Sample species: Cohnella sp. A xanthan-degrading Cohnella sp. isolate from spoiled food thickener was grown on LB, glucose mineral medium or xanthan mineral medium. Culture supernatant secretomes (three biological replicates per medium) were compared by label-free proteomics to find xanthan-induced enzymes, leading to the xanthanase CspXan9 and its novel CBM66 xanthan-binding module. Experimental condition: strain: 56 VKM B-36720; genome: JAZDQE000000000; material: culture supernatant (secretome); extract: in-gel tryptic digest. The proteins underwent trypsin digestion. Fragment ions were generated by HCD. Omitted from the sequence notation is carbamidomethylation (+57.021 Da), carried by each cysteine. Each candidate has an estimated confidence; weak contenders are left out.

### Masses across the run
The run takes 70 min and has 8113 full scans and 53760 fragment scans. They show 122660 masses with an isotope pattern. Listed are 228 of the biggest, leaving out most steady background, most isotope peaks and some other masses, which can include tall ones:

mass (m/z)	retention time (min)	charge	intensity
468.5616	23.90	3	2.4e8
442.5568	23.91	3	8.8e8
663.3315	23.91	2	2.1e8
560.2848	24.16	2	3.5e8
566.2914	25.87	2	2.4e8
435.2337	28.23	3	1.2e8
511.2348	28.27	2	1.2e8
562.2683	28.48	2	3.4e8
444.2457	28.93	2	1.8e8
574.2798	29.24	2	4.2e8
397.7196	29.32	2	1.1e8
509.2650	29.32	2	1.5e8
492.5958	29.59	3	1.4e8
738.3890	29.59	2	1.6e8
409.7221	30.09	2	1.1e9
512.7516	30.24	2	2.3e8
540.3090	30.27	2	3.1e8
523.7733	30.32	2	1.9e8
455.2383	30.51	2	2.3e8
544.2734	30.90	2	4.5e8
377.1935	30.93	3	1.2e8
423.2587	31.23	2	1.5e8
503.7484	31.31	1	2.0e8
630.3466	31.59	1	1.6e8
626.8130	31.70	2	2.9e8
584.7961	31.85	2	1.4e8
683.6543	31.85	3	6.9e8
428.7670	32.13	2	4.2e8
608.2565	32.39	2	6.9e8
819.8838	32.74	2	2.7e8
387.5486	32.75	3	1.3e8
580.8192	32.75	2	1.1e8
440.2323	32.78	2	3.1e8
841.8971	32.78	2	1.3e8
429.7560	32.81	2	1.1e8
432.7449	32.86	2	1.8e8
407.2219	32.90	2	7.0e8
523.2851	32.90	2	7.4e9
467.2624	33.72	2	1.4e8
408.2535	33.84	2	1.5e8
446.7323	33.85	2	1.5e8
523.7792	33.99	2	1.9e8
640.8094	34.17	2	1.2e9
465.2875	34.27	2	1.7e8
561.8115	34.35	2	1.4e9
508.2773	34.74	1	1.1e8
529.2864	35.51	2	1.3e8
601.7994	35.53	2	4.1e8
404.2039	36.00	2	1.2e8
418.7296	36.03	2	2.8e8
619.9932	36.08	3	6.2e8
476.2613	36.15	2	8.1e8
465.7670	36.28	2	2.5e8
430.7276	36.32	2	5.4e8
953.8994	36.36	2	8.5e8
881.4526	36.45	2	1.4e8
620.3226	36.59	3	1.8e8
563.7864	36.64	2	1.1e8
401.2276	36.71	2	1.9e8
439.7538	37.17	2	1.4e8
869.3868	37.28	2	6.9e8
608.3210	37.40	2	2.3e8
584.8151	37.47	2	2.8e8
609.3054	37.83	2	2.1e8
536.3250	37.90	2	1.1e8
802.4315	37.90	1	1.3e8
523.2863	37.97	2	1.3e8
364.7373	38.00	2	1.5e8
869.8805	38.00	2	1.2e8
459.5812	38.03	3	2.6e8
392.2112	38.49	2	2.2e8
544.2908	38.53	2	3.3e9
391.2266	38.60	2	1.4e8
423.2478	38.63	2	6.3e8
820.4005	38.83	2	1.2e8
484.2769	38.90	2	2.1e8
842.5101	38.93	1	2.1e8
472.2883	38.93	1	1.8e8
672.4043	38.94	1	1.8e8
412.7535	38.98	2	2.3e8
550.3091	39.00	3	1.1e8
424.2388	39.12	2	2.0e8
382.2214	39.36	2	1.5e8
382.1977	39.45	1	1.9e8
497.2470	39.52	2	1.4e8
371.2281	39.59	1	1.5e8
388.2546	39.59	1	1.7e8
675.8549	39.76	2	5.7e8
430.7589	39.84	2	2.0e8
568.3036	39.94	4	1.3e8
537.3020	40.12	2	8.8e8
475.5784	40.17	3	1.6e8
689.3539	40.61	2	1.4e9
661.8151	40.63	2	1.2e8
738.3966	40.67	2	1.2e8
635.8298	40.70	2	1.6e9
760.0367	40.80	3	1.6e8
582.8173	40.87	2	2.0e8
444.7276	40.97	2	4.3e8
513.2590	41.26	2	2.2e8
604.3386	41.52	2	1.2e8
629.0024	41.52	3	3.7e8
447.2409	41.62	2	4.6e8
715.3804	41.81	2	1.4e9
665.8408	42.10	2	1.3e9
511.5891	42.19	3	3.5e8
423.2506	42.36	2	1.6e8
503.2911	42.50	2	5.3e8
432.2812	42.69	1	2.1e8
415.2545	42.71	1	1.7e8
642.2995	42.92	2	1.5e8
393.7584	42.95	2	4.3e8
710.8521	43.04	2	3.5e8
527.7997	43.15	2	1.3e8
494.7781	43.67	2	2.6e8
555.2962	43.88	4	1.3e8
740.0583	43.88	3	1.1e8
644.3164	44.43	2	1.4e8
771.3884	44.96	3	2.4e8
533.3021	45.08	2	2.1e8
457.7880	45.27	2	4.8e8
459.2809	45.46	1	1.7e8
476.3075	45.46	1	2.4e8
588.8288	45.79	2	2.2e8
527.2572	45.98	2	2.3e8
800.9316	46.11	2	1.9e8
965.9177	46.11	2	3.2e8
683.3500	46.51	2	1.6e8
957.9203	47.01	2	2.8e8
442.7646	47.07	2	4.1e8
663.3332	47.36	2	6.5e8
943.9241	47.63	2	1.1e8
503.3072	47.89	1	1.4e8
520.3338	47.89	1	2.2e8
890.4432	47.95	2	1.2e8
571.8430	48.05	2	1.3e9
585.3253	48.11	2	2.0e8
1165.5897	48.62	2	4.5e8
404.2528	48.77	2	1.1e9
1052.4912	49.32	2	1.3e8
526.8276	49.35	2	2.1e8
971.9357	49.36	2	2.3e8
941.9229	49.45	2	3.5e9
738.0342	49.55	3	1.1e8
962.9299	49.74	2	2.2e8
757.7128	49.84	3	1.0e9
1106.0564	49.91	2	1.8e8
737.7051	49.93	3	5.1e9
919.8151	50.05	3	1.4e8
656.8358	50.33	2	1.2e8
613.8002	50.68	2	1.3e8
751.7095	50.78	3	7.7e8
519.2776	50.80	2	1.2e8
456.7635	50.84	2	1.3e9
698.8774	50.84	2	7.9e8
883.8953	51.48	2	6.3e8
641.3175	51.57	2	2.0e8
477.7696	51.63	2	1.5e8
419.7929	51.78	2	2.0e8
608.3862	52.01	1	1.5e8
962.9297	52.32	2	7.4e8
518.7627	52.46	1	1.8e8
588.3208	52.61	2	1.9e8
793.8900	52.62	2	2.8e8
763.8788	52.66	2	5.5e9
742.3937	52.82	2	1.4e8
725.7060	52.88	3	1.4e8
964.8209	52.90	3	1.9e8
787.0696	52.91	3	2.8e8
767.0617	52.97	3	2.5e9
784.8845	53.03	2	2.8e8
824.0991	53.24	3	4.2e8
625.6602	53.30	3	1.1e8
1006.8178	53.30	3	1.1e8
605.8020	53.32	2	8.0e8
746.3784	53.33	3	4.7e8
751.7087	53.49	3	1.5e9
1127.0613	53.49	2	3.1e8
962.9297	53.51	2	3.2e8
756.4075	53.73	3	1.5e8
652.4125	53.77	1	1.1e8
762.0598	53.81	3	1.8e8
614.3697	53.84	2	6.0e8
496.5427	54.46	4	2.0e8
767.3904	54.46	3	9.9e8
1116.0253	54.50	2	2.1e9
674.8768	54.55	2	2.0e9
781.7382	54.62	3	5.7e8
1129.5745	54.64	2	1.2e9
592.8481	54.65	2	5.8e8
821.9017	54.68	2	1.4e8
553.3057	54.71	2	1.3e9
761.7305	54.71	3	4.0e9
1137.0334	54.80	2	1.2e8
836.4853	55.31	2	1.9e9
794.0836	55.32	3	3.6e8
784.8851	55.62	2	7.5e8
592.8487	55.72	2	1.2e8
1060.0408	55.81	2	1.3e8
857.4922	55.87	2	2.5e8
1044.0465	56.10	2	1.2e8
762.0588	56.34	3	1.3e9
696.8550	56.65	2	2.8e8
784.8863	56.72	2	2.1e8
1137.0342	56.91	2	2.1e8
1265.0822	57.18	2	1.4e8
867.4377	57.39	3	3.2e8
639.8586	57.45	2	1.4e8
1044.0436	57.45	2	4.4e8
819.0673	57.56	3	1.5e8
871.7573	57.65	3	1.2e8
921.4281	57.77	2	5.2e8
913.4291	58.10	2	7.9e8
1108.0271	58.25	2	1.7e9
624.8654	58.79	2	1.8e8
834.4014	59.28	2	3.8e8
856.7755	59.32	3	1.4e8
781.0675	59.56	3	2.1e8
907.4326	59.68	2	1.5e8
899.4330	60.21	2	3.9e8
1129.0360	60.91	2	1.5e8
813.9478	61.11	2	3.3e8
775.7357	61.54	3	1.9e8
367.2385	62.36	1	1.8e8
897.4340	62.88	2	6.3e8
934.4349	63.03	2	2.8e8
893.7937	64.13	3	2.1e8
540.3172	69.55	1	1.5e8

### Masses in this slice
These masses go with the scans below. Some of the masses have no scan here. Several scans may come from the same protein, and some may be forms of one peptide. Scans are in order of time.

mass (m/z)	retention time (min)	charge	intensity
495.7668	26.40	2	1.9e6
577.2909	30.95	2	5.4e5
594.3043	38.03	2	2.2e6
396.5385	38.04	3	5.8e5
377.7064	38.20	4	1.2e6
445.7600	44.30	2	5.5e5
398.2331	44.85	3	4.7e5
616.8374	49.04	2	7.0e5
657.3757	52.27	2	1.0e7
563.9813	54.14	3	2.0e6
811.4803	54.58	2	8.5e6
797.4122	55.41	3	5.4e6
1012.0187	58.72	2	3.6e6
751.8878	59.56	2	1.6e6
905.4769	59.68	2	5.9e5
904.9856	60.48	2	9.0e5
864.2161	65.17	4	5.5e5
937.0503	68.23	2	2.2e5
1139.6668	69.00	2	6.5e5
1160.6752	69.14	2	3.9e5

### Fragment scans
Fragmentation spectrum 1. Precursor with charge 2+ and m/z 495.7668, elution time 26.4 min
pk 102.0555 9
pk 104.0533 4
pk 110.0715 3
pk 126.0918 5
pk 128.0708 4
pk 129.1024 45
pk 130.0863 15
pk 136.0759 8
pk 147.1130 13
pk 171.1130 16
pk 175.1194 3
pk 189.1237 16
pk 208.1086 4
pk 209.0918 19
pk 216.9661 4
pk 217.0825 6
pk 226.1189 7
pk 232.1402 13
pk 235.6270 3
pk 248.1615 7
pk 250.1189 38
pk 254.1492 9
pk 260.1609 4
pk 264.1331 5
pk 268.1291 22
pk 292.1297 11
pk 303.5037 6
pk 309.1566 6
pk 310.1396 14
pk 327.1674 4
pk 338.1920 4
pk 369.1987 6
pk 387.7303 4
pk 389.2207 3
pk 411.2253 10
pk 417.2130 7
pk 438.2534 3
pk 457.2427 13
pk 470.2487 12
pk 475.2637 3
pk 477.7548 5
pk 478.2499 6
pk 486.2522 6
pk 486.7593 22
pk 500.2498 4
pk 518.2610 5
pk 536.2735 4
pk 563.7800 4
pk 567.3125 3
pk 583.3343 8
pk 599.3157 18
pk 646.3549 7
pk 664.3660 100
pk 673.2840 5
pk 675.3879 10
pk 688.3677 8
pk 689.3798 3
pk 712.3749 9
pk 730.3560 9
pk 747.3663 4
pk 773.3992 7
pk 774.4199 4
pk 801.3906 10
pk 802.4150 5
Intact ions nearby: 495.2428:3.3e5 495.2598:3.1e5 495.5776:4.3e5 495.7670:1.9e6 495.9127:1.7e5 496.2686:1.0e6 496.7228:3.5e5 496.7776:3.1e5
Ranking:
1) DTVSLKDGR [90%]
Protein: NAD(P)/FAD-dependent oxidoreductase (KB449_34315, A0ABT6TT95, Cohnella hashimotonis)
Interpreted peaks:
  175.1194 y1
  232.1402 y2
  475.2637 y4
  675.3879 y6
  338.1920 y6 2+
  387.7303 y7 2+
  438.2534 y8 2+
  217.0825 b2
  457.2427 y4-H2O
  486.7593 p-H2O 2+

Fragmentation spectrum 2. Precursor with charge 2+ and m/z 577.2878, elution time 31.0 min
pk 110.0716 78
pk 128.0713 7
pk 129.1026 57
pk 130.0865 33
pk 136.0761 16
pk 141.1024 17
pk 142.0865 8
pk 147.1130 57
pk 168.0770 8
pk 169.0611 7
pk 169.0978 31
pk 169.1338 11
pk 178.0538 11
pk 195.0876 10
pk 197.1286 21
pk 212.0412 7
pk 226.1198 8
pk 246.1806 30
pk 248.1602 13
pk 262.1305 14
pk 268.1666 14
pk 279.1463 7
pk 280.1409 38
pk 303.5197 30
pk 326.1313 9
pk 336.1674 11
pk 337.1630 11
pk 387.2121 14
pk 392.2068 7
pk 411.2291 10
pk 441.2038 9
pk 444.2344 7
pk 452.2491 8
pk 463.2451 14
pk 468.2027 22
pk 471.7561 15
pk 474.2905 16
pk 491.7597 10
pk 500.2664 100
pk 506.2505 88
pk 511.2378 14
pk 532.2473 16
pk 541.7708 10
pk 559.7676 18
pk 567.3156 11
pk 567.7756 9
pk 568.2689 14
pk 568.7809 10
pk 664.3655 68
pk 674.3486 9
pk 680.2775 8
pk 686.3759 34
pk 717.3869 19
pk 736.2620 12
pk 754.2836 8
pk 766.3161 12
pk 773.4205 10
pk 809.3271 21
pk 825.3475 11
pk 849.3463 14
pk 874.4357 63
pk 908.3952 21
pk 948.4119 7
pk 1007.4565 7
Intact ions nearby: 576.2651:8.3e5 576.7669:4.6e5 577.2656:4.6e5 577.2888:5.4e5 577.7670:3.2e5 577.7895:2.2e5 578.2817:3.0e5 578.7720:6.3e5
Ranking: unknown

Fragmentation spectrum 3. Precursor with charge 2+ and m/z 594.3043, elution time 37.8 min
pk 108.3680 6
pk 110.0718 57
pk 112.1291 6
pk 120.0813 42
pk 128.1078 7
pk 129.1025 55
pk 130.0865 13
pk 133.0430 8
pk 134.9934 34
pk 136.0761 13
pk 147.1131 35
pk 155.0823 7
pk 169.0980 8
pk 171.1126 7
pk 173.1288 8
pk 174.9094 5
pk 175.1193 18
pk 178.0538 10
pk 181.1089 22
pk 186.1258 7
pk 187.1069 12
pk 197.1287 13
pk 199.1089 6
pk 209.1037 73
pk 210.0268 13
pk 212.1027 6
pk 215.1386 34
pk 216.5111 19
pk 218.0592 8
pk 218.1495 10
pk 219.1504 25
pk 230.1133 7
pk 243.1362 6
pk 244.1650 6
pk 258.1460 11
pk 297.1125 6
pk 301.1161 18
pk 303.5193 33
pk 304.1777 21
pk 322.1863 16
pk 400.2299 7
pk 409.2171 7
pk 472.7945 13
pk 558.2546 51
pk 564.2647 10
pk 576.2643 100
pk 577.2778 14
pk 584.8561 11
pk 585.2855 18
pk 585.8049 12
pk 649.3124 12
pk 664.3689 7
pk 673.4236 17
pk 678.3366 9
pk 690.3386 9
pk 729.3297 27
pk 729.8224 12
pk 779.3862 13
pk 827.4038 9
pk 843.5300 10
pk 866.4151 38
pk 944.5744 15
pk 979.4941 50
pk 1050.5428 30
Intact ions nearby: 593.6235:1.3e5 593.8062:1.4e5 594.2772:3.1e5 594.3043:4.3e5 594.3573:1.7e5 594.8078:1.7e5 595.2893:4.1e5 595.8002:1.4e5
Ranking:
1) HAISTFMPQR [99%]
Protein: RNA-binding protein Hfq (hfq, A0ABT6TFJ4, Cohnella hashimotonis)
Interpreted peaks:
  175.1193 y1
  400.2299 y3
  678.3366 y5
  779.3862 y6
  866.4151 y7
  979.4941 y8
  1050.5428 y9
  209.1037 b2
  322.1863 b3
  409.2171 b4
  304.1777 b3-H2O
  181.1089 a2
  110.0718 H immonium
  120.0813 F immonium

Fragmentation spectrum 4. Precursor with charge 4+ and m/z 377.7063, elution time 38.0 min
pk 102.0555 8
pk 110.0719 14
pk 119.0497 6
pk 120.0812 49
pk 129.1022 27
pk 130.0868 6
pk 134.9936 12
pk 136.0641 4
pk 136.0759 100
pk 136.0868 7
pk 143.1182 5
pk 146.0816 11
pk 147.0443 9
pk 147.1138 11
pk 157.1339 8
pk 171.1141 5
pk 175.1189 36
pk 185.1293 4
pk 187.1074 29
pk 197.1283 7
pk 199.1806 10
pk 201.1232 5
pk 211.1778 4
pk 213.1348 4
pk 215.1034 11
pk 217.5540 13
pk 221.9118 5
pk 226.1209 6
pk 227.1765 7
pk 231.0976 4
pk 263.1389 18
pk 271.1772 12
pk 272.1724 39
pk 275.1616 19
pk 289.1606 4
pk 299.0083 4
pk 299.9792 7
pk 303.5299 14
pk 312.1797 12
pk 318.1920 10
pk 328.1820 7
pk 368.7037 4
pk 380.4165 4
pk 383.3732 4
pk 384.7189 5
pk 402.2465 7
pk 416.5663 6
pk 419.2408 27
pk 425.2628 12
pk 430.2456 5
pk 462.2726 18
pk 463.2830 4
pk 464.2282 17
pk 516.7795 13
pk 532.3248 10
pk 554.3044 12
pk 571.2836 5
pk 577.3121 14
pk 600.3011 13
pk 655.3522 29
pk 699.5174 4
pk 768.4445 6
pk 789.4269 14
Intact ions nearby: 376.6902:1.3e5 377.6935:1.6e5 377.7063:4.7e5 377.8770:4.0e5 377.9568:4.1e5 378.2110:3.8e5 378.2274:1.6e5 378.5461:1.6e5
Ranking:
1) YPTHQIITELHR [99%]
Protein: NAD(P)/FAD-dependent oxidoreductase (KB449_34315, A0ABT6TT95, Cohnella hashimotonis)
Interpreted peaks:
  175.1189 y1
  312.1797 y2
  425.2628 y3
  213.1348 y3 2+
  554.3044 y4
  655.3522 y5
  328.1820 y5 2+
  768.4445 y6
  384.7189 y6 2+
  416.5663 y10 3+
  464.2282 internal PTHQ
  577.3121 internal PTHQI
  102.0555 E immonium
  110.0719 H immonium
  136.0759 Y immonium

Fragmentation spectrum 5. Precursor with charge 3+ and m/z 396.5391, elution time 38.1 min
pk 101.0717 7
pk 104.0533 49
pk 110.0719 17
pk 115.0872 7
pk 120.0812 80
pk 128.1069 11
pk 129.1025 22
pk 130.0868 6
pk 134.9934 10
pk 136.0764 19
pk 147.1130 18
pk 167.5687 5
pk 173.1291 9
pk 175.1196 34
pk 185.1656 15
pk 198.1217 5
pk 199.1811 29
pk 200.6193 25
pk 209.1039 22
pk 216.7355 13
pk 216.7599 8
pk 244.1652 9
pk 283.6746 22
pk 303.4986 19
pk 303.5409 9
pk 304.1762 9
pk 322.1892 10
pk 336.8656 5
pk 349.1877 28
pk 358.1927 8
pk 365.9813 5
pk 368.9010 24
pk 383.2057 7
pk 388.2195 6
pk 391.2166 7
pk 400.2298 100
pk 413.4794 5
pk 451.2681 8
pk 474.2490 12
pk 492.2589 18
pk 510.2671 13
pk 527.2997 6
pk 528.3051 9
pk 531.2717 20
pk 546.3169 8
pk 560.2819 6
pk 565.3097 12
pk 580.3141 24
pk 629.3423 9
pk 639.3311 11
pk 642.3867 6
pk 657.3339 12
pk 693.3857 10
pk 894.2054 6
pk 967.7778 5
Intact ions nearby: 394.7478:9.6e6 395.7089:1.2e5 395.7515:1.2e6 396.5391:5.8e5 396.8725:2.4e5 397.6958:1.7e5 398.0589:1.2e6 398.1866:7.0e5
The same neutral mass as scan 3, in a different charge state and at about the same time. Shared peaks include that scan's b2, b3, y1 and y3.
Ranking:
1) HAISTFMPQR [99%]
Protein: RNA-binding protein Hfq (hfq, A0ABT6TFJ4, Cohnella hashimotonis)
Interpreted peaks:
  175.1196 y1
  400.2298 y3
  200.6193 y3 2+
  531.2717 y4
  209.1039 b2
  322.1892 b3
  510.2671 b5
  657.3339 b6
  383.2057 y3-NH3
  304.1762 b3-H2O
  492.2589 b5-H2O
  639.3311 b6-H2O
  629.3423 a6
  101.0717 Q immonium
  104.0533 M immonium
  110.0719 H immonium
  120.0812 F immonium

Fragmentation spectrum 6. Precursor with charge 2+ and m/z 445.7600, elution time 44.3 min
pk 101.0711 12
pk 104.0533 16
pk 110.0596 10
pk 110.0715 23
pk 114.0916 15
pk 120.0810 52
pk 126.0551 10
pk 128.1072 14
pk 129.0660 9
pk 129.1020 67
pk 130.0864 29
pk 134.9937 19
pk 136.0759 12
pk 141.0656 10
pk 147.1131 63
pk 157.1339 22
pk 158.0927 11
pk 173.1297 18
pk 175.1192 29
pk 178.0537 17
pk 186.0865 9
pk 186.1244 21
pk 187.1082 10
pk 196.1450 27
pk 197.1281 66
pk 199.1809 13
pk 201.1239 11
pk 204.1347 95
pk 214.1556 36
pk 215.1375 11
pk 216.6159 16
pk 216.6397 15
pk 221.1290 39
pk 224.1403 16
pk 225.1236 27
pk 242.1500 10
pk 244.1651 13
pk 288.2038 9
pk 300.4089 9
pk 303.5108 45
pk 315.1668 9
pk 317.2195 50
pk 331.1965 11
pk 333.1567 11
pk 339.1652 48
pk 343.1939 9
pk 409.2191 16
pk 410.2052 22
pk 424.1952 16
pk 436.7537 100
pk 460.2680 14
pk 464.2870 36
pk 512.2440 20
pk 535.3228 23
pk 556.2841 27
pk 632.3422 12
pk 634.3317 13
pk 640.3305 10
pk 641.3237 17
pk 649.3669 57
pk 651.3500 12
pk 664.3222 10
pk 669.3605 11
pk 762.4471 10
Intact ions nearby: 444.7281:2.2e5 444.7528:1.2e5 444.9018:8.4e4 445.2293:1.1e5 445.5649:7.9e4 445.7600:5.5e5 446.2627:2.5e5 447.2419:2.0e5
Ranking:
1) QLNAFLGK [99%]
Protein: ABC transporter substrate-binding protein (KB449_24350, A0ABT6TN02, Cohnella hashimotonis)
Interpreted peaks:
  147.1131 y1
  204.1347 y2
  317.2195 y3
  464.2870 y4
  535.3228 y5
  649.3669 y6
  762.4471 y7
  242.1500 b2
  129.1020 y1-H2O
  130.0864 y1-NH3
  186.1244 y2-H2O
  187.1082 y2-NH3
  632.3422 y6-NH3
  224.1403 b2-H2O
  225.1236 b2-NH3
  339.1652 b3-NH3
  409.2191 b4-H2O
  410.2052 b4-NH3
  556.2841 b5-H2O
  101.0711 a1
  214.1556 a2
  436.7537 p-H2O 2+
  158.0927 internal NA-CO
  186.0865 internal NA
  333.1567 internal NAF
  120.0810 F immonium

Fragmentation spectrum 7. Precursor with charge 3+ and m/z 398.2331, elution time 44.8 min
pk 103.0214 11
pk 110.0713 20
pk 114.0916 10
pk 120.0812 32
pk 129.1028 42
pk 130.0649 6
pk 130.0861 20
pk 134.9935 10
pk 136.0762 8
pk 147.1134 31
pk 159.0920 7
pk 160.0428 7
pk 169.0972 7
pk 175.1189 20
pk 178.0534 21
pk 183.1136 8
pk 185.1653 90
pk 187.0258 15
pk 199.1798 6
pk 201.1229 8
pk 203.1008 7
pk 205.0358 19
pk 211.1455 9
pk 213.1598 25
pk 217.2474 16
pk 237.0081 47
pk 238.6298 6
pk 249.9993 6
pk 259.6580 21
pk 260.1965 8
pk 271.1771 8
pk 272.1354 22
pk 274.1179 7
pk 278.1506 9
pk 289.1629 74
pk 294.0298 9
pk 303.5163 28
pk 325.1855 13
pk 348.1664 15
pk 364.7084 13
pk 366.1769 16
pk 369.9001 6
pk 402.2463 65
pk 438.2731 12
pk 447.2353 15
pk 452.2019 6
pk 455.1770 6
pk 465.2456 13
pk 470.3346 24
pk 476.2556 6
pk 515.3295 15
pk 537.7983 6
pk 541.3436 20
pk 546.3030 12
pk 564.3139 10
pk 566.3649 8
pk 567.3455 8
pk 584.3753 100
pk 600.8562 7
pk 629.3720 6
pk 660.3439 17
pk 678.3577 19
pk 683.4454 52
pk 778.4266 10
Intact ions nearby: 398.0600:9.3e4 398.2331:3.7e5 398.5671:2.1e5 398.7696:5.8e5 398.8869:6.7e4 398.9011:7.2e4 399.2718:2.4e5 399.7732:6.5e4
Ranking:
1) EVHVVNLLNR [99%]
Protein: 6-phospho-beta-glucosidase (KB449_27195, A0ABT6TQU3, Cohnella hashimotonis)
Interpreted peaks:
  175.1189 y1
  289.1629 y2
  402.2463 y3
  515.3295 y4
  629.3720 y5
  366.1769 b3
  465.2456 b4
  564.3139 b5
  678.3577 b6
  272.1354 y2-NH3
  348.1664 b3-H2O
  447.2353 b4-H2O
  546.3030 b5-H2O
  660.3439 b6-H2O
  201.1229 a2
  110.0713 H immonium

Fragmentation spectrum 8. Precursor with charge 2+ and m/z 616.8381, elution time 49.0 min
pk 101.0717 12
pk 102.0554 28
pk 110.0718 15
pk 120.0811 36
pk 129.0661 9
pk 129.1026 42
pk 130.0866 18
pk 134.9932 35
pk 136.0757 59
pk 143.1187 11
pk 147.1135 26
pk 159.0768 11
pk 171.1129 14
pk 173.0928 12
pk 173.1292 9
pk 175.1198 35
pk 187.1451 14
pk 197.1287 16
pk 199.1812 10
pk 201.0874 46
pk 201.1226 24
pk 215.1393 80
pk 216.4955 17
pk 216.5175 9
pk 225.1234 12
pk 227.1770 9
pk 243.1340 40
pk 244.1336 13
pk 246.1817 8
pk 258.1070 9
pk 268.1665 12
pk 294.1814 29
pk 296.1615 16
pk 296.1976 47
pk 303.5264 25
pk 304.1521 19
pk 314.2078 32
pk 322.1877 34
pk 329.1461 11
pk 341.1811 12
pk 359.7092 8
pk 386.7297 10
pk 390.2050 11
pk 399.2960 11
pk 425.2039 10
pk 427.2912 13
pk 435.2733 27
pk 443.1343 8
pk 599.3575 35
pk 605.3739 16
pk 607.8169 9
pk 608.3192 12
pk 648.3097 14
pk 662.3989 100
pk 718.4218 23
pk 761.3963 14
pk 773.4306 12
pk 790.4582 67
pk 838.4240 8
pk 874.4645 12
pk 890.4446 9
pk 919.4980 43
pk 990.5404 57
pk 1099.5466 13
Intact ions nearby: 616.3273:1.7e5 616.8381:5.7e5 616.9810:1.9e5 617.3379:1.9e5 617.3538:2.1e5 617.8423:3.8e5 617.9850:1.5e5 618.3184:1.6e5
Ranking:
1) ELAEQGGIIFR [99%]
Protein: ABC transporter substrate-binding protein (KB449_24350, A0ABT6TN02, Cohnella hashimotonis)
Interpreted peaks:
  175.1198 y1
  322.1877 y2
  435.2733 y3
  605.3739 y5
  662.3989 y6
  790.4582 y7
  919.4980 y8
  990.5404 y9
  243.1340 b2
  773.4306 y7-NH3
  225.1234 b2-H2O
  296.1615 b3-H2O
  425.2039 b4-H2O
  102.0554 a1
  215.1393 a2
  608.3192 p-NH3 2+
  143.1187 internal GI-CO
  171.1129 internal GI
  173.0928 internal AE-CO
  199.1812 internal II-CO
  201.0874 internal AE
  227.1770 internal II
  258.1070 internal EQ
  329.1461 internal AEQ
  101.0717 Q immonium
  120.0811 F immonium

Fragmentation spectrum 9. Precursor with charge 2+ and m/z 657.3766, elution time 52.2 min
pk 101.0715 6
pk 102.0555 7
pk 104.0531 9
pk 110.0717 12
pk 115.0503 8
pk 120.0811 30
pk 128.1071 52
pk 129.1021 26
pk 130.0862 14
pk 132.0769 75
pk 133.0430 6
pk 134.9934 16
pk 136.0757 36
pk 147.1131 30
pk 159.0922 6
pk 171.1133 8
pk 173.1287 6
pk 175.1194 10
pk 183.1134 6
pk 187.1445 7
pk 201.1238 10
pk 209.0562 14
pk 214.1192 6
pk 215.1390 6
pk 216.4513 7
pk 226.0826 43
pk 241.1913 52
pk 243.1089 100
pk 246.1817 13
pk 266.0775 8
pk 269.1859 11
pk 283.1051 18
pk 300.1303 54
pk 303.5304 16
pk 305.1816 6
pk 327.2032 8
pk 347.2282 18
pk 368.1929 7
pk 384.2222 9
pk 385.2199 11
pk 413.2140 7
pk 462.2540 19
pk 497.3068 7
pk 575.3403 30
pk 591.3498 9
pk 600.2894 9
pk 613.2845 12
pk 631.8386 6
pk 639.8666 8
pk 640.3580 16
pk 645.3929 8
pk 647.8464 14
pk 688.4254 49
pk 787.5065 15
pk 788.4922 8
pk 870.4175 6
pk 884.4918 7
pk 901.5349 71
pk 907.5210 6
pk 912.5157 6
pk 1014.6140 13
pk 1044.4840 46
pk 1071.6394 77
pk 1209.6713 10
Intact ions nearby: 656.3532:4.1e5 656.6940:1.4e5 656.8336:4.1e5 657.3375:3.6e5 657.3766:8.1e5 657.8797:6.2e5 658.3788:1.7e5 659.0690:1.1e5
Ranking:
1) NQGINVIIDTVK [99%]
Protein: NAD(P)/FAD-dependent oxidoreductase (KB449_34315, A0ABT6TT95, Cohnella hashimotonis)
Interpreted peaks:
  147.1131 y1
  246.1817 y2
  347.2282 y3
  462.2540 y4
  575.3403 y5
  688.4254 y6
  901.5349 y8
  1014.6140 y9
  1071.6394 y10
  243.1089 b2
  300.1303 b3
  413.2140 b4
  129.1021 y1-H2O
  130.0862 y1-NH3
  591.3498 y11-H2O 2+
  226.0826 b2-NH3
  283.1051 b3-NH3
  385.2199 a4
  171.1133 internal GI
  173.1287 internal TV-CO
  183.1134 internal TV-H2O
  201.1238 internal TV
  214.1192 internal NV
  327.2032 internal INV
  384.2222 internal GINV
  101.0715 Q immonium

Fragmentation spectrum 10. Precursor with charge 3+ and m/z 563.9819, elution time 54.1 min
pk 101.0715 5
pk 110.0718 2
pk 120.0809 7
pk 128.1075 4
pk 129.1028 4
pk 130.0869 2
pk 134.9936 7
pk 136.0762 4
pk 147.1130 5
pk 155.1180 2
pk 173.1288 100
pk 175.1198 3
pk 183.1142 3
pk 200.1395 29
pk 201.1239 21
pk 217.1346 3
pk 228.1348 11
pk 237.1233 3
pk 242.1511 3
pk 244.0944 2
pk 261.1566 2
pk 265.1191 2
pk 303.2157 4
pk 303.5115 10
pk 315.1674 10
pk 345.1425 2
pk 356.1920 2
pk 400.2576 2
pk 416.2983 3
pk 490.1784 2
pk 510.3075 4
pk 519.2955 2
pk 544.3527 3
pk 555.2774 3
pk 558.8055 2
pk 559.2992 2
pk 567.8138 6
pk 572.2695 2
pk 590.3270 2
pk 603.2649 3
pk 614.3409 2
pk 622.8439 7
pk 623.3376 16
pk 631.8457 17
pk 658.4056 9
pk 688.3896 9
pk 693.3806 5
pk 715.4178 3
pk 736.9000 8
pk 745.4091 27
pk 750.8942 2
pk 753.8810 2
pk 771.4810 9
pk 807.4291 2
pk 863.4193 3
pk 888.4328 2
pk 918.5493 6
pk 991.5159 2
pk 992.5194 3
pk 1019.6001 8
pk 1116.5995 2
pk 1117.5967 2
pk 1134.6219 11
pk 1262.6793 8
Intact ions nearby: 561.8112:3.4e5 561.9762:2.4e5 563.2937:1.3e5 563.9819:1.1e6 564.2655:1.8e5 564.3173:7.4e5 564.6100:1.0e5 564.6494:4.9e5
Ranking:
1) SINIQDTFLNQLRK [99%]
Protein: RNA-binding protein Hfq (hfq, A0ABT6TFJ4, Cohnella hashimotonis)
Interpreted peaks:
  147.1130 y1
  303.2157 y2
  416.2983 y3
  544.3527 y4
  658.4056 y5
  771.4810 y6
  918.5493 y7
  1019.6001 y8
  510.3075 y8 2+
  1134.6219 y9
  567.8138 y9 2+
  1262.6793 y10
  631.8457 y10 2+
  688.3896 y11 2+
  745.4091 y12 2+
  201.1239 b2
  315.1674 b3
  129.1028 y1-H2O
  130.0869 y1-NH3
  200.1395 y3-NH3 2+
  1116.5995 y9-H2O
  1117.5967 y9-NH3
  558.8055 y9-H2O 2+
  559.2992 y9-NH3 2+
  622.8439 y10-H2O 2+
  623.3376 y10-NH3 2+
  736.9000 y12-NH3 2+
  183.1142 b2-H2O
  173.1288 a2
  228.1348 internal IN
  242.1511 internal IQ
  244.0944 internal QD
  345.1425 internal QDT
  356.1920 internal NIQ
  101.0715 Q immonium
  120.0809 F immonium

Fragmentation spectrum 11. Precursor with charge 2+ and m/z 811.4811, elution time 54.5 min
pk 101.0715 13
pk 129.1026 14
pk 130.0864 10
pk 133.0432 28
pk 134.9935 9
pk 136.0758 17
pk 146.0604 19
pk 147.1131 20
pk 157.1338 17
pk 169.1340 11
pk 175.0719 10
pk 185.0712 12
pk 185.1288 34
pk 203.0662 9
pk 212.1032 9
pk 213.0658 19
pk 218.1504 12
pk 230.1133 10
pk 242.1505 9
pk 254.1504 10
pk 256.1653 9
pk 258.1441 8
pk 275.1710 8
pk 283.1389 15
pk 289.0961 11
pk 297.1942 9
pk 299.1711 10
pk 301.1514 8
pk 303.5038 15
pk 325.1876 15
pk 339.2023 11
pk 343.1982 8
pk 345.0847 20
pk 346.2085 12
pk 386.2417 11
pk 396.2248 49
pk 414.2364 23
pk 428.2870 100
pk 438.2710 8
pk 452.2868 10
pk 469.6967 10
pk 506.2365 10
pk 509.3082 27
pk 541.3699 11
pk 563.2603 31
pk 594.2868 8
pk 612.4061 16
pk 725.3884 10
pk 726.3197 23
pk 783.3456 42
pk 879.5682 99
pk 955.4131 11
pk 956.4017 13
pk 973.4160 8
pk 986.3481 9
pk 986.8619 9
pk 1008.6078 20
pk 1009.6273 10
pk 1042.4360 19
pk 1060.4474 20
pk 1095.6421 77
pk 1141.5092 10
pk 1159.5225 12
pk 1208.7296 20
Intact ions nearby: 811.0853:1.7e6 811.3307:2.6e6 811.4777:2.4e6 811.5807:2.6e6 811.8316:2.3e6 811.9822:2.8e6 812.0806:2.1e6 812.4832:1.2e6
Ranking:
1) LAAGTISEPAVALPLAK [99%]
Protein: NAD(P)/FAD-dependent oxidoreductase (KB449_34315, A0ABT6TT95, Cohnella hashimotonis)
Interpreted peaks:
  147.1131 y1
  218.1504 y2
  428.2870 y4
  541.3699 y5
  612.4061 y6
  879.5682 y9
  1008.6078 y10
  1095.6421 y11
  1208.7296 y12
  185.1288 b2
  256.1653 b3
  414.2364 b5
  129.1026 y1-H2O
  130.0864 y1-NH3
  396.2248 b5-H2O
  509.3082 b6-H2O
  725.3884 b8-H2O
  157.1338 a2
  386.2417 a5
  212.1032 internal AGT-H2O
  230.1133 internal AGT
  242.1505 internal AVA
  301.1514 internal AAGT
  339.2023 internal PAVA
  343.1982 internal AGTI
  452.2868 internal PAVAL

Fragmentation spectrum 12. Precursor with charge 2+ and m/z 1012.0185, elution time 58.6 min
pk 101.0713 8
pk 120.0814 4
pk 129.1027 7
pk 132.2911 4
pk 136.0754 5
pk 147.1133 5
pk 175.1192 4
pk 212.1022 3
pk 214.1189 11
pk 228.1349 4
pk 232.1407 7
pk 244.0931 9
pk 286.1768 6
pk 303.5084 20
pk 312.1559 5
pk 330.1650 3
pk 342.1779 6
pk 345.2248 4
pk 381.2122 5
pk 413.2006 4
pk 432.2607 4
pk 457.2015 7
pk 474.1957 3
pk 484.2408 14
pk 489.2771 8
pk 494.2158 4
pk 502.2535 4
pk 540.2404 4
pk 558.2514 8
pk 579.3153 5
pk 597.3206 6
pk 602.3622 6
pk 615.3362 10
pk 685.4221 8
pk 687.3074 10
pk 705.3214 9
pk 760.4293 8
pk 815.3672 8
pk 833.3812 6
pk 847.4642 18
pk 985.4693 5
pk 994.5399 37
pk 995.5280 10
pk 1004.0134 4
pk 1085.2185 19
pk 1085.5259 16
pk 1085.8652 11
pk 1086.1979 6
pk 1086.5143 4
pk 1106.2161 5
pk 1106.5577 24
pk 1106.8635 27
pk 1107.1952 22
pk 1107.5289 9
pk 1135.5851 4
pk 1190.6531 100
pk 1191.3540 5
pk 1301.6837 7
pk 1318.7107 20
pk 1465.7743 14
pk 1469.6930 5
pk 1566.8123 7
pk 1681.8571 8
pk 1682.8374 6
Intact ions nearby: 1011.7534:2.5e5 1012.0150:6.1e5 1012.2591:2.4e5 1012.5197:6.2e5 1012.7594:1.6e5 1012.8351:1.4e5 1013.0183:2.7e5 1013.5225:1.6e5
Ranking:
1) GGVQDTFQPVFSGTLGSLGR [99%]
Protein: NAD(P)/FAD-dependent oxidoreductase (KB449_34315, A0ABT6TT95, Cohnella hashimotonis)
Interpreted peaks:
  175.1192 y1
  232.1407 y2
  345.2248 y3
  432.2607 y4
  489.2771 y5
  602.3622 y6
  760.4293 y8
  847.4642 y9
  994.5399 y10
  1190.6531 y12
  1318.7107 y13
  1465.7743 y14
  1681.8571 y16
  214.1189 b3
  342.1779 b4
  457.2015 b5
  558.2514 b6
  705.3214 b7
  833.3812 b8
  1301.6837 y13-NH3
  540.2404 b6-H2O
  687.3074 b7-H2O
  815.3672 b8-H2O
  228.1349 internal VQ
  244.0931 internal QD
  101.0713 Q immonium
  120.0814 F immonium

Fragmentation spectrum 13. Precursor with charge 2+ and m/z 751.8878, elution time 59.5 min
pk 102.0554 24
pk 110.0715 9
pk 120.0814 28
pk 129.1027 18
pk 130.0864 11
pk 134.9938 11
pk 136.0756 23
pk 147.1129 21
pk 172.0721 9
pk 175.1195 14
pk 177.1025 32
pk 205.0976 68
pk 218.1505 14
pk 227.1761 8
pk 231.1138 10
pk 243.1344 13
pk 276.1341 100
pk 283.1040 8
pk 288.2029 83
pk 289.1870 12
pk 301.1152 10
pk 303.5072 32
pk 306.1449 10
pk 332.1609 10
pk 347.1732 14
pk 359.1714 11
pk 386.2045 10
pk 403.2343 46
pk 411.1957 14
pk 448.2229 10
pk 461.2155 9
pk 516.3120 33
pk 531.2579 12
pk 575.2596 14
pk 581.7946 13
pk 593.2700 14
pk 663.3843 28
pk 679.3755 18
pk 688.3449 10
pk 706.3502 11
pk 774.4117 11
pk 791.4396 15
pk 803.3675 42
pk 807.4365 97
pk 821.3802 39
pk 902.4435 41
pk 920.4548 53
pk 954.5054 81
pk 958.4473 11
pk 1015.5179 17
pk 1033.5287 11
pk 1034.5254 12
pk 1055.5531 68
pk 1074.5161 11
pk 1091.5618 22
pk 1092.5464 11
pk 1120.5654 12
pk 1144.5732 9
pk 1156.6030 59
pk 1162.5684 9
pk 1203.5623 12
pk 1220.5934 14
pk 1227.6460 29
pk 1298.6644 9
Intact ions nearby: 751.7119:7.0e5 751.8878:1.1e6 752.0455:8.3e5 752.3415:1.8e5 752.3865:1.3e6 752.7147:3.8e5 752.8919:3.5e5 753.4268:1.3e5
Ranking:
1) GFATTAFGAYLDLR [90%]
2) GFATATFGAYLDLR [10%]
Protein: Baseplate J/gp47 family protein (KB449_26410, A0ABT6TP36, Cohnella hashimotonis)
Interpreted peaks under the best match:
  175.1195 y1
  288.2029 y2
  403.2343 y3
  516.3120 y4
  679.3755 y5
  807.4365 y7
  954.5054 y8
  1227.6460 y11
  1298.6644 y12
  205.0976 b2
  276.1341 b3
  386.2045 y3-NH3
  359.1714 b4-H2O
  531.2579 b6-H2O
  177.1025 a2
  347.1732 internal AFGA
  120.0814 F immonium
  136.0756 Y immonium

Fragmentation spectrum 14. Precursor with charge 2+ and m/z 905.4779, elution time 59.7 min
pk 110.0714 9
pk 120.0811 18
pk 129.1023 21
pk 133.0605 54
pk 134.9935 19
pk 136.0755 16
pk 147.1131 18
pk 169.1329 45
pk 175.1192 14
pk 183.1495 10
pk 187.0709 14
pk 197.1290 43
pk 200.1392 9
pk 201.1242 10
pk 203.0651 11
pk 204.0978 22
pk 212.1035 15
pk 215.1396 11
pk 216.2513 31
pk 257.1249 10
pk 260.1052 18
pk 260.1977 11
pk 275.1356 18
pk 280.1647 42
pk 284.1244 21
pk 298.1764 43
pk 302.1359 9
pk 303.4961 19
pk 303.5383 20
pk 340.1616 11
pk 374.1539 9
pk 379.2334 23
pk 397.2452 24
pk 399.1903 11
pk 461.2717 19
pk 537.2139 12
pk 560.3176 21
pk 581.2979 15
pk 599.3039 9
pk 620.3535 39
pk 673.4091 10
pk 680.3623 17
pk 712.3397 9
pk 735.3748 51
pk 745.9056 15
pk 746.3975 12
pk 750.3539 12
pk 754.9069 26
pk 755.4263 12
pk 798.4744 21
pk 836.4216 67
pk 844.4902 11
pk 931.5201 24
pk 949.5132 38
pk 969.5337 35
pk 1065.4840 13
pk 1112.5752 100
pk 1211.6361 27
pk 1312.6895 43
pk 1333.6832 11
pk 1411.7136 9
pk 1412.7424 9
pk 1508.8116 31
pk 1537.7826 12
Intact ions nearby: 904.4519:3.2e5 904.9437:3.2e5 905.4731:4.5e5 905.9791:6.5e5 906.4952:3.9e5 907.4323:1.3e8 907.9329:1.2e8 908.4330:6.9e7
Ranking:
1) DSVPVTVYLTN[Deamidated]GFQIR [99%]
Protein: RNA-binding protein Hfq (hfq, A0ABT6TFJ4, Cohnella hashimotonis)
Interpreted peaks:
  175.1192 y1
  620.3535 y5
  735.3748 y6
  836.4216 y7
  949.5132 y8
  1112.5752 y9
  1211.6361 y10
  1312.6895 y11
  1508.8116 y13
  754.9069 y13 2+
  203.0651 b2
  302.1359 b3
  399.1903 b4
  599.3039 b6
  745.9056 y13-H2O 2+
  746.3975 y13-NH3 2+
  284.1244 b3-H2O
  581.2979 b6-H2O
  680.3623 b7-H2O
  169.1329 internal VP-CO
  197.1290 internal VP
  201.1242 internal VT
  215.1396 internal LT
  280.1647 internal PVT-H2O
  298.1764 internal PVT
  397.2452 internal VPVT
  120.0811 F immonium
  136.0755 Y immonium

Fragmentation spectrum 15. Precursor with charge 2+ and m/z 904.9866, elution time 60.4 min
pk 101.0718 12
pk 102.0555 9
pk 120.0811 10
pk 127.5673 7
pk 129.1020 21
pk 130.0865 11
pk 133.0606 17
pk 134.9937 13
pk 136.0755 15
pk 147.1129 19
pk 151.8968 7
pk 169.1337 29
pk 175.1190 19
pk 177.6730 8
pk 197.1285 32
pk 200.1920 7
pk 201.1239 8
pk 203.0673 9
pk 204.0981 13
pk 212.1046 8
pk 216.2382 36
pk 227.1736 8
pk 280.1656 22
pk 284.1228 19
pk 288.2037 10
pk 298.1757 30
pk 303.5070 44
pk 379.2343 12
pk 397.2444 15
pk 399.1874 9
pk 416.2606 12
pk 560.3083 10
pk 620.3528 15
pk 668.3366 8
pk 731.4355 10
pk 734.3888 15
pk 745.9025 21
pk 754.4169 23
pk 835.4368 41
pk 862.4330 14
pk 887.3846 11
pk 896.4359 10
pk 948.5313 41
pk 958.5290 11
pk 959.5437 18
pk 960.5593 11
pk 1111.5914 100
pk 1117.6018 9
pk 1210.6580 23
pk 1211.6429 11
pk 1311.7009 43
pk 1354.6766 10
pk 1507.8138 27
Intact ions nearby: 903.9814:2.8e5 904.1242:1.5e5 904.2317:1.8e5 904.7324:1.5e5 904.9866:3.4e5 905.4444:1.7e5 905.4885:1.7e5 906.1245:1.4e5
Against scan 14, this peptide measures about 0.98 Da lighter. The peaks in common include that scan's b2, b4, y1 and y5. Moved by the same mass: that scan's y6 to 734.3888, y7 to 835.4368, y8 to 948.5313, y9 to 1111.5914, y10 to 1210.6580.
Ranking:
1) DSVPVTVYLTNGFQIR [99%]
Protein: RNA-binding protein Hfq (hfq, A0ABT6TFJ4, Cohnella hashimotonis)
Interpreted peaks:
  175.1190 y1
  288.2037 y2
  416.2606 y3
  620.3528 y5
  734.3888 y6
  835.4368 y7
  948.5313 y8
  1111.5914 y9
  1210.6580 y10
  1311.7009 y11
  1507.8138 y13
  754.4169 y13 2+
  203.0673 b2
  399.1874 b4
  745.9025 y13-NH3 2+
  284.1228 b3-H2O
  169.1337 internal VP-CO
  197.1285 internal VP
  201.1239 internal VT
  280.1656 internal PVT-H2O
  298.1757 internal PVT
  397.2444 internal VPVT
  560.3083 internal PVTVY
  101.0718 Q immonium
  120.0811 F immonium
  136.0755 Y immonium

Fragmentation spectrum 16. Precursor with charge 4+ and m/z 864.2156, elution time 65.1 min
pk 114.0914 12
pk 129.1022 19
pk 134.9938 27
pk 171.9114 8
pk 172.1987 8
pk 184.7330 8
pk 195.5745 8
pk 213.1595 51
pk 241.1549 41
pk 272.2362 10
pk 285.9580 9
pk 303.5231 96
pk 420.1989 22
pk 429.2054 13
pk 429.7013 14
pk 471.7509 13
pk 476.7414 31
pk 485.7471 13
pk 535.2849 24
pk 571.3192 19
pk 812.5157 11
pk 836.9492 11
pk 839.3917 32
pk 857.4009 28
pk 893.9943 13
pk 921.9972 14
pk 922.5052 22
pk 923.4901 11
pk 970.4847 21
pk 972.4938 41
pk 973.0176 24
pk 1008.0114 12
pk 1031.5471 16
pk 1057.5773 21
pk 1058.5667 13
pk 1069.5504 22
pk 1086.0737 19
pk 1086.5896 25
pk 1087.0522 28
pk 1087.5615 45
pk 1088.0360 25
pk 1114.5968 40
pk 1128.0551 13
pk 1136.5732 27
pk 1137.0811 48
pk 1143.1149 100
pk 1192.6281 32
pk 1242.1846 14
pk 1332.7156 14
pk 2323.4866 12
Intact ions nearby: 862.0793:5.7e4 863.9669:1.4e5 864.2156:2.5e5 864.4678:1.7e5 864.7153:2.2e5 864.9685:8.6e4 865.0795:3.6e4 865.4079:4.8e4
Ranking:
1) ASKDPADATIVVGGGGLTGIELVGEFADKLPEVAR as its M+1 isotope [90%]
Protein: NAD(P)/FAD-dependent oxidoreductase (KB449_34315, A0ABT6TT95, Cohnella hashimotonis)
Interpreted peaks:
  571.3192 y5
  836.9492 y15 2+
  921.9972 y17 2+
  1057.5773 y20 2+
  1086.0737 y21 2+
  1114.5968 y22 2+
  1143.1149 y23 2+
  1192.6281 y24 2+
  1242.1846 y25 2+
  857.4009 b9
  429.2054 b9 2+
  970.4847 b10
  485.7471 b10 2+
  1069.5504 b11
  535.2849 b11 2+
  839.3917 b9-H2O
  420.1989 b9-H2O 2+
  476.7414 b10-H2O 2+
  922.5052 y17 2+ 13C

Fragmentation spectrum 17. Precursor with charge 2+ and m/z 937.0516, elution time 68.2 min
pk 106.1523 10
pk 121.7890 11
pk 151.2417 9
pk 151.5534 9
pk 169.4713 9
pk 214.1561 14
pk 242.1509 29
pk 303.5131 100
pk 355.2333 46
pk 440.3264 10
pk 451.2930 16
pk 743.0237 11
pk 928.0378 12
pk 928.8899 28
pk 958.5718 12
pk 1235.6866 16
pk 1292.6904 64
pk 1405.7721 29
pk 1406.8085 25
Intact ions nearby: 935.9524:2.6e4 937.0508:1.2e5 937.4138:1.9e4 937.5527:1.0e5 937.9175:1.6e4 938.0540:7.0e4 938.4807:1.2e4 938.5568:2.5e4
Ranking:
1) QILILGGGYGGLLSALTAR [90%]
Protein: NAD(P)/FAD-dependent oxidoreductase (KB449_34315, A0ABT6TT95, Cohnella hashimotonis)
Interpreted peaks:
  958.5718 y10
  1235.6866 y13
  1292.6904 y14
  1405.7721 y15
  242.1509 b2
  355.2333 b3
  451.2930 b4-NH3
  214.1561 a2
  928.0378 p-H2O 2+

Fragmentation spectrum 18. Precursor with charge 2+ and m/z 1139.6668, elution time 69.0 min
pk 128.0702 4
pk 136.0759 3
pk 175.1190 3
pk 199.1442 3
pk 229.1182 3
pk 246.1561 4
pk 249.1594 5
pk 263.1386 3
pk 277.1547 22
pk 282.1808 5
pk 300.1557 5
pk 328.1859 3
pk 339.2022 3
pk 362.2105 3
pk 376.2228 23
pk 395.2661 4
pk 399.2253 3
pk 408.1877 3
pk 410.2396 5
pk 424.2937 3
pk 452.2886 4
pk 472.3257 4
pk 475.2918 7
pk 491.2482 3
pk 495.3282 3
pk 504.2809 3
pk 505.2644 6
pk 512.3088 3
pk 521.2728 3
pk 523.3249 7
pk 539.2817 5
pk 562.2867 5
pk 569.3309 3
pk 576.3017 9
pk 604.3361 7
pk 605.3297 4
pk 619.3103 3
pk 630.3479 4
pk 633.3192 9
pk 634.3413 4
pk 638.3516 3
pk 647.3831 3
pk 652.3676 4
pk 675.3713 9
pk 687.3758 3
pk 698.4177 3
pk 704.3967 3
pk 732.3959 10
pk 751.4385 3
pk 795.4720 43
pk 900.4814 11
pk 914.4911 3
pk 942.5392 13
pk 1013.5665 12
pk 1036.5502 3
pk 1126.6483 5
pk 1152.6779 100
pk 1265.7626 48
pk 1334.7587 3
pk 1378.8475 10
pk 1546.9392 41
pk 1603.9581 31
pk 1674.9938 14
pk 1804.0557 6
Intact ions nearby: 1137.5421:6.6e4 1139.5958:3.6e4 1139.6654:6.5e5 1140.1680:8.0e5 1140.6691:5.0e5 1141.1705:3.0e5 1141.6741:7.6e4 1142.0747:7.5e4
Ranking:
1) LYVVEAGPAILPIFPPELIAR [99%]
Protein: NAD(P)/FAD-dependent oxidoreductase (KB449_34315, A0ABT6TT95, Cohnella hashimotonis)
Interpreted peaks:
  175.1190 y1
  246.1561 y2
  472.3257 y4
  698.4177 y6
  795.4720 y7
  942.5392 y8
  1152.6779 y10
  1265.7626 y11
  1378.8475 y12
  1546.9392 y14
  1603.9581 y15
  1674.9938 y16
  277.1547 b2
  376.2228 b3
  475.2918 b4
  604.3361 b5
  675.3713 b6
  732.3959 b7
  900.4814 b9
  1013.5665 b10
  1126.6483 b11
  249.1594 a2
  704.3967 a7
  199.1442 internal VV
  229.1182 internal VE
  263.1386 internal YV
  282.1808 internal PAI
  300.1557 internal VEA
  328.1859 internal VVE
  339.2022 internal GPAI
  362.2105 internal YVV
  395.2661 internal PAIL
  399.2253 internal VVEA
  491.2482 internal YVVE
  136.0759 Y immonium

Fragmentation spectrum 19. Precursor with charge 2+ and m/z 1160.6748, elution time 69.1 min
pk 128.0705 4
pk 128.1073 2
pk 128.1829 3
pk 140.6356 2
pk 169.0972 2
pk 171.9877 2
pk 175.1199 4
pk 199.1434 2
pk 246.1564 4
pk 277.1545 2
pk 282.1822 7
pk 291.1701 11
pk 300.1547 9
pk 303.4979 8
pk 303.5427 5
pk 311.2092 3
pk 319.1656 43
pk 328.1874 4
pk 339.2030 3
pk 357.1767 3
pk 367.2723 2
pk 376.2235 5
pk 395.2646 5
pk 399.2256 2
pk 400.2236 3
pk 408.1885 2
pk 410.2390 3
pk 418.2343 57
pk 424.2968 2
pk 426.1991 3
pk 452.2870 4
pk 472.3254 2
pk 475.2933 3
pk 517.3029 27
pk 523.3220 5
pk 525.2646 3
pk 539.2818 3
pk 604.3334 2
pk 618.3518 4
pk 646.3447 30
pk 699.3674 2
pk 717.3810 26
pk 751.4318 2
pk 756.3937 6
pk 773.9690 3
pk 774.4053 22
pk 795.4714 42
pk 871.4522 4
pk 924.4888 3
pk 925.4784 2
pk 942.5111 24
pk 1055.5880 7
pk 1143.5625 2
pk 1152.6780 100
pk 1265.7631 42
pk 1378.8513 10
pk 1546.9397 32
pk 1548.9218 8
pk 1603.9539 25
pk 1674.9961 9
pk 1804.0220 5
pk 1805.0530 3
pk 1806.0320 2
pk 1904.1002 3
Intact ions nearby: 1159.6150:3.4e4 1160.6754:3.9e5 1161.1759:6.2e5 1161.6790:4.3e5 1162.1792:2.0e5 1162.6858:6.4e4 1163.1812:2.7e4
Against scan 18, this peptide measures about 42.02 Da heavier. Recurring here: that scan's y4, y7, y10, y11, y12, y14, y15 and y16. Shifted by that mass: that scan's b2 to 319.1656, b3 to 418.2343, b4 to 517.3029, b5 to 646.3447, b6 to 717.3810.
Ranking:
1) [Acetyl]-LYVVEAGPAILPIFPPELIAR [85%]
Protein: NAD(P)/FAD-dependent oxidoreductase (KB449_34315, A0ABT6TT95, Cohnella hashimotonis)
Interpreted peaks:
  175.1199 y1
  246.1564 y2
  472.3254 y4
  795.4714 y7
  1152.6780 y10
  1265.7631 y11
  1378.8513 y12
  1546.9397 y14
  773.9690 y14 2+
  1603.9539 y15
  1674.9961 y16
  1804.0220 y17
  319.1656 b2
  418.2343 b3
  517.3029 b4
  646.3447 b5
  717.3810 b6
  774.4053 b7
  871.4522 b8
  1055.5880 b10
  400.2236 b3-H2O
  699.3674 b6-H2O
  756.3937 b7-H2O
  924.4888 b9-H2O
  128.1073 a1
  291.1701 a2
  618.3518 a5
  169.0972 internal PA
  199.1434 internal VV
  282.1822 internal PAI
  300.1547 internal VEA
  328.1874 internal VVE
  339.2030 internal GPAI
  357.1767 internal VEAG
  395.2646 internal PAIL
  399.2256 internal VVEA

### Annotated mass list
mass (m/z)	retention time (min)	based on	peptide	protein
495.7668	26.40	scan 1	DTVSLKDGR	NAD(P)/FAD-dependent oxidoreductase (A0ABT6TT95)
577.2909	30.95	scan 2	unknown	-
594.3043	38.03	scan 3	HAISTFMPQR	hfq
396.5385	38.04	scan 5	HAISTFMPQR	hfq
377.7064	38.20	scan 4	YPTHQIITELHR	NAD(P)/FAD-dependent oxidoreductase (A0ABT6TT95)
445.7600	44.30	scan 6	QLNAFLGK	ABC transporter substrate-binding protein (A0ABT6TN02)
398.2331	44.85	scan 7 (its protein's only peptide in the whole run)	EVHVVNLLNR	6-phospho-beta-glucosidase (A0ABT6TQU3) (rests on one peptide)
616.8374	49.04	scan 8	ELAEQGGIIFR	ABC transporter substrate-binding protein (A0ABT6TN02)
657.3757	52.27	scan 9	NQGINVIIDTVK	NAD(P)/FAD-dependent oxidoreductase (A0ABT6TT95)
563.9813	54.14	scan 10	SINIQDTFLNQLRK	hfq
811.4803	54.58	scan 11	LAAGTISEPAVALPLAK	NAD(P)/FAD-dependent oxidoreductase (A0ABT6TT95)
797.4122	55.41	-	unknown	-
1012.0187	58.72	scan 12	GGVQDTFQPVFSGTLGSLGR	NAD(P)/FAD-dependent oxidoreductase (A0ABT6TT95)
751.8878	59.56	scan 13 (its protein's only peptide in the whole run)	GFATTAFGAYLDLR	Baseplate J/gp47 family protein (A0ABT6TP36) (rests on one peptide)
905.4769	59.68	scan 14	DSVPVTVYLTN[Deamidated]GFQIR	hfq
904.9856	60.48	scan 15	DSVPVTVYLTNGFQIR	hfq
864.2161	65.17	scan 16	ASKDPADATIVVGGGGLTGIELVGEFADKLPEVAR as its M+1 isotope	NAD(P)/FAD-dependent oxidoreductase (A0ABT6TT95)
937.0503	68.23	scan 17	QILILGGGYGGLLSALTAR	NAD(P)/FAD-dependent oxidoreductase (A0ABT6TT95)
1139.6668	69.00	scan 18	LYVVEAGPAILPIFPPELIAR	NAD(P)/FAD-dependent oxidoreductase (A0ABT6TT95)
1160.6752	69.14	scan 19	[Acetyl]-LYVVEAGPAILPIFPPELIAR	NAD(P)/FAD-dependent oxidoreductase (A0ABT6TT95)

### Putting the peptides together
- Scans 1, 4, 9, 11, 12, 16, 17, 18 and 19: 8 peptides of NAD(P)/FAD-dependent oxidoreductase (KB449_34315, A0ABT6TT95, Cohnella hashimotonis). These scans cover residues 4-22, 38-66, 70-81, 148-182, 193-213, 237-245 and 332-351 of its 393 residues.
- Scans 3, 5, 10, 14 and 15: 3 peptides of RNA-binding protein Hfq (hfq, A0ABT6TFJ4, Cohnella hashimotonis). These scans cover residues 4-33 and 58-67 of its 80 residues.
- Scans 6 and 8: 2 peptides of ABC transporter substrate-binding protein (KB449_24350, A0ABT6TN02, Cohnella hashimotonis). These scans cover residues 200-210 and 530-537 of its 537 residues.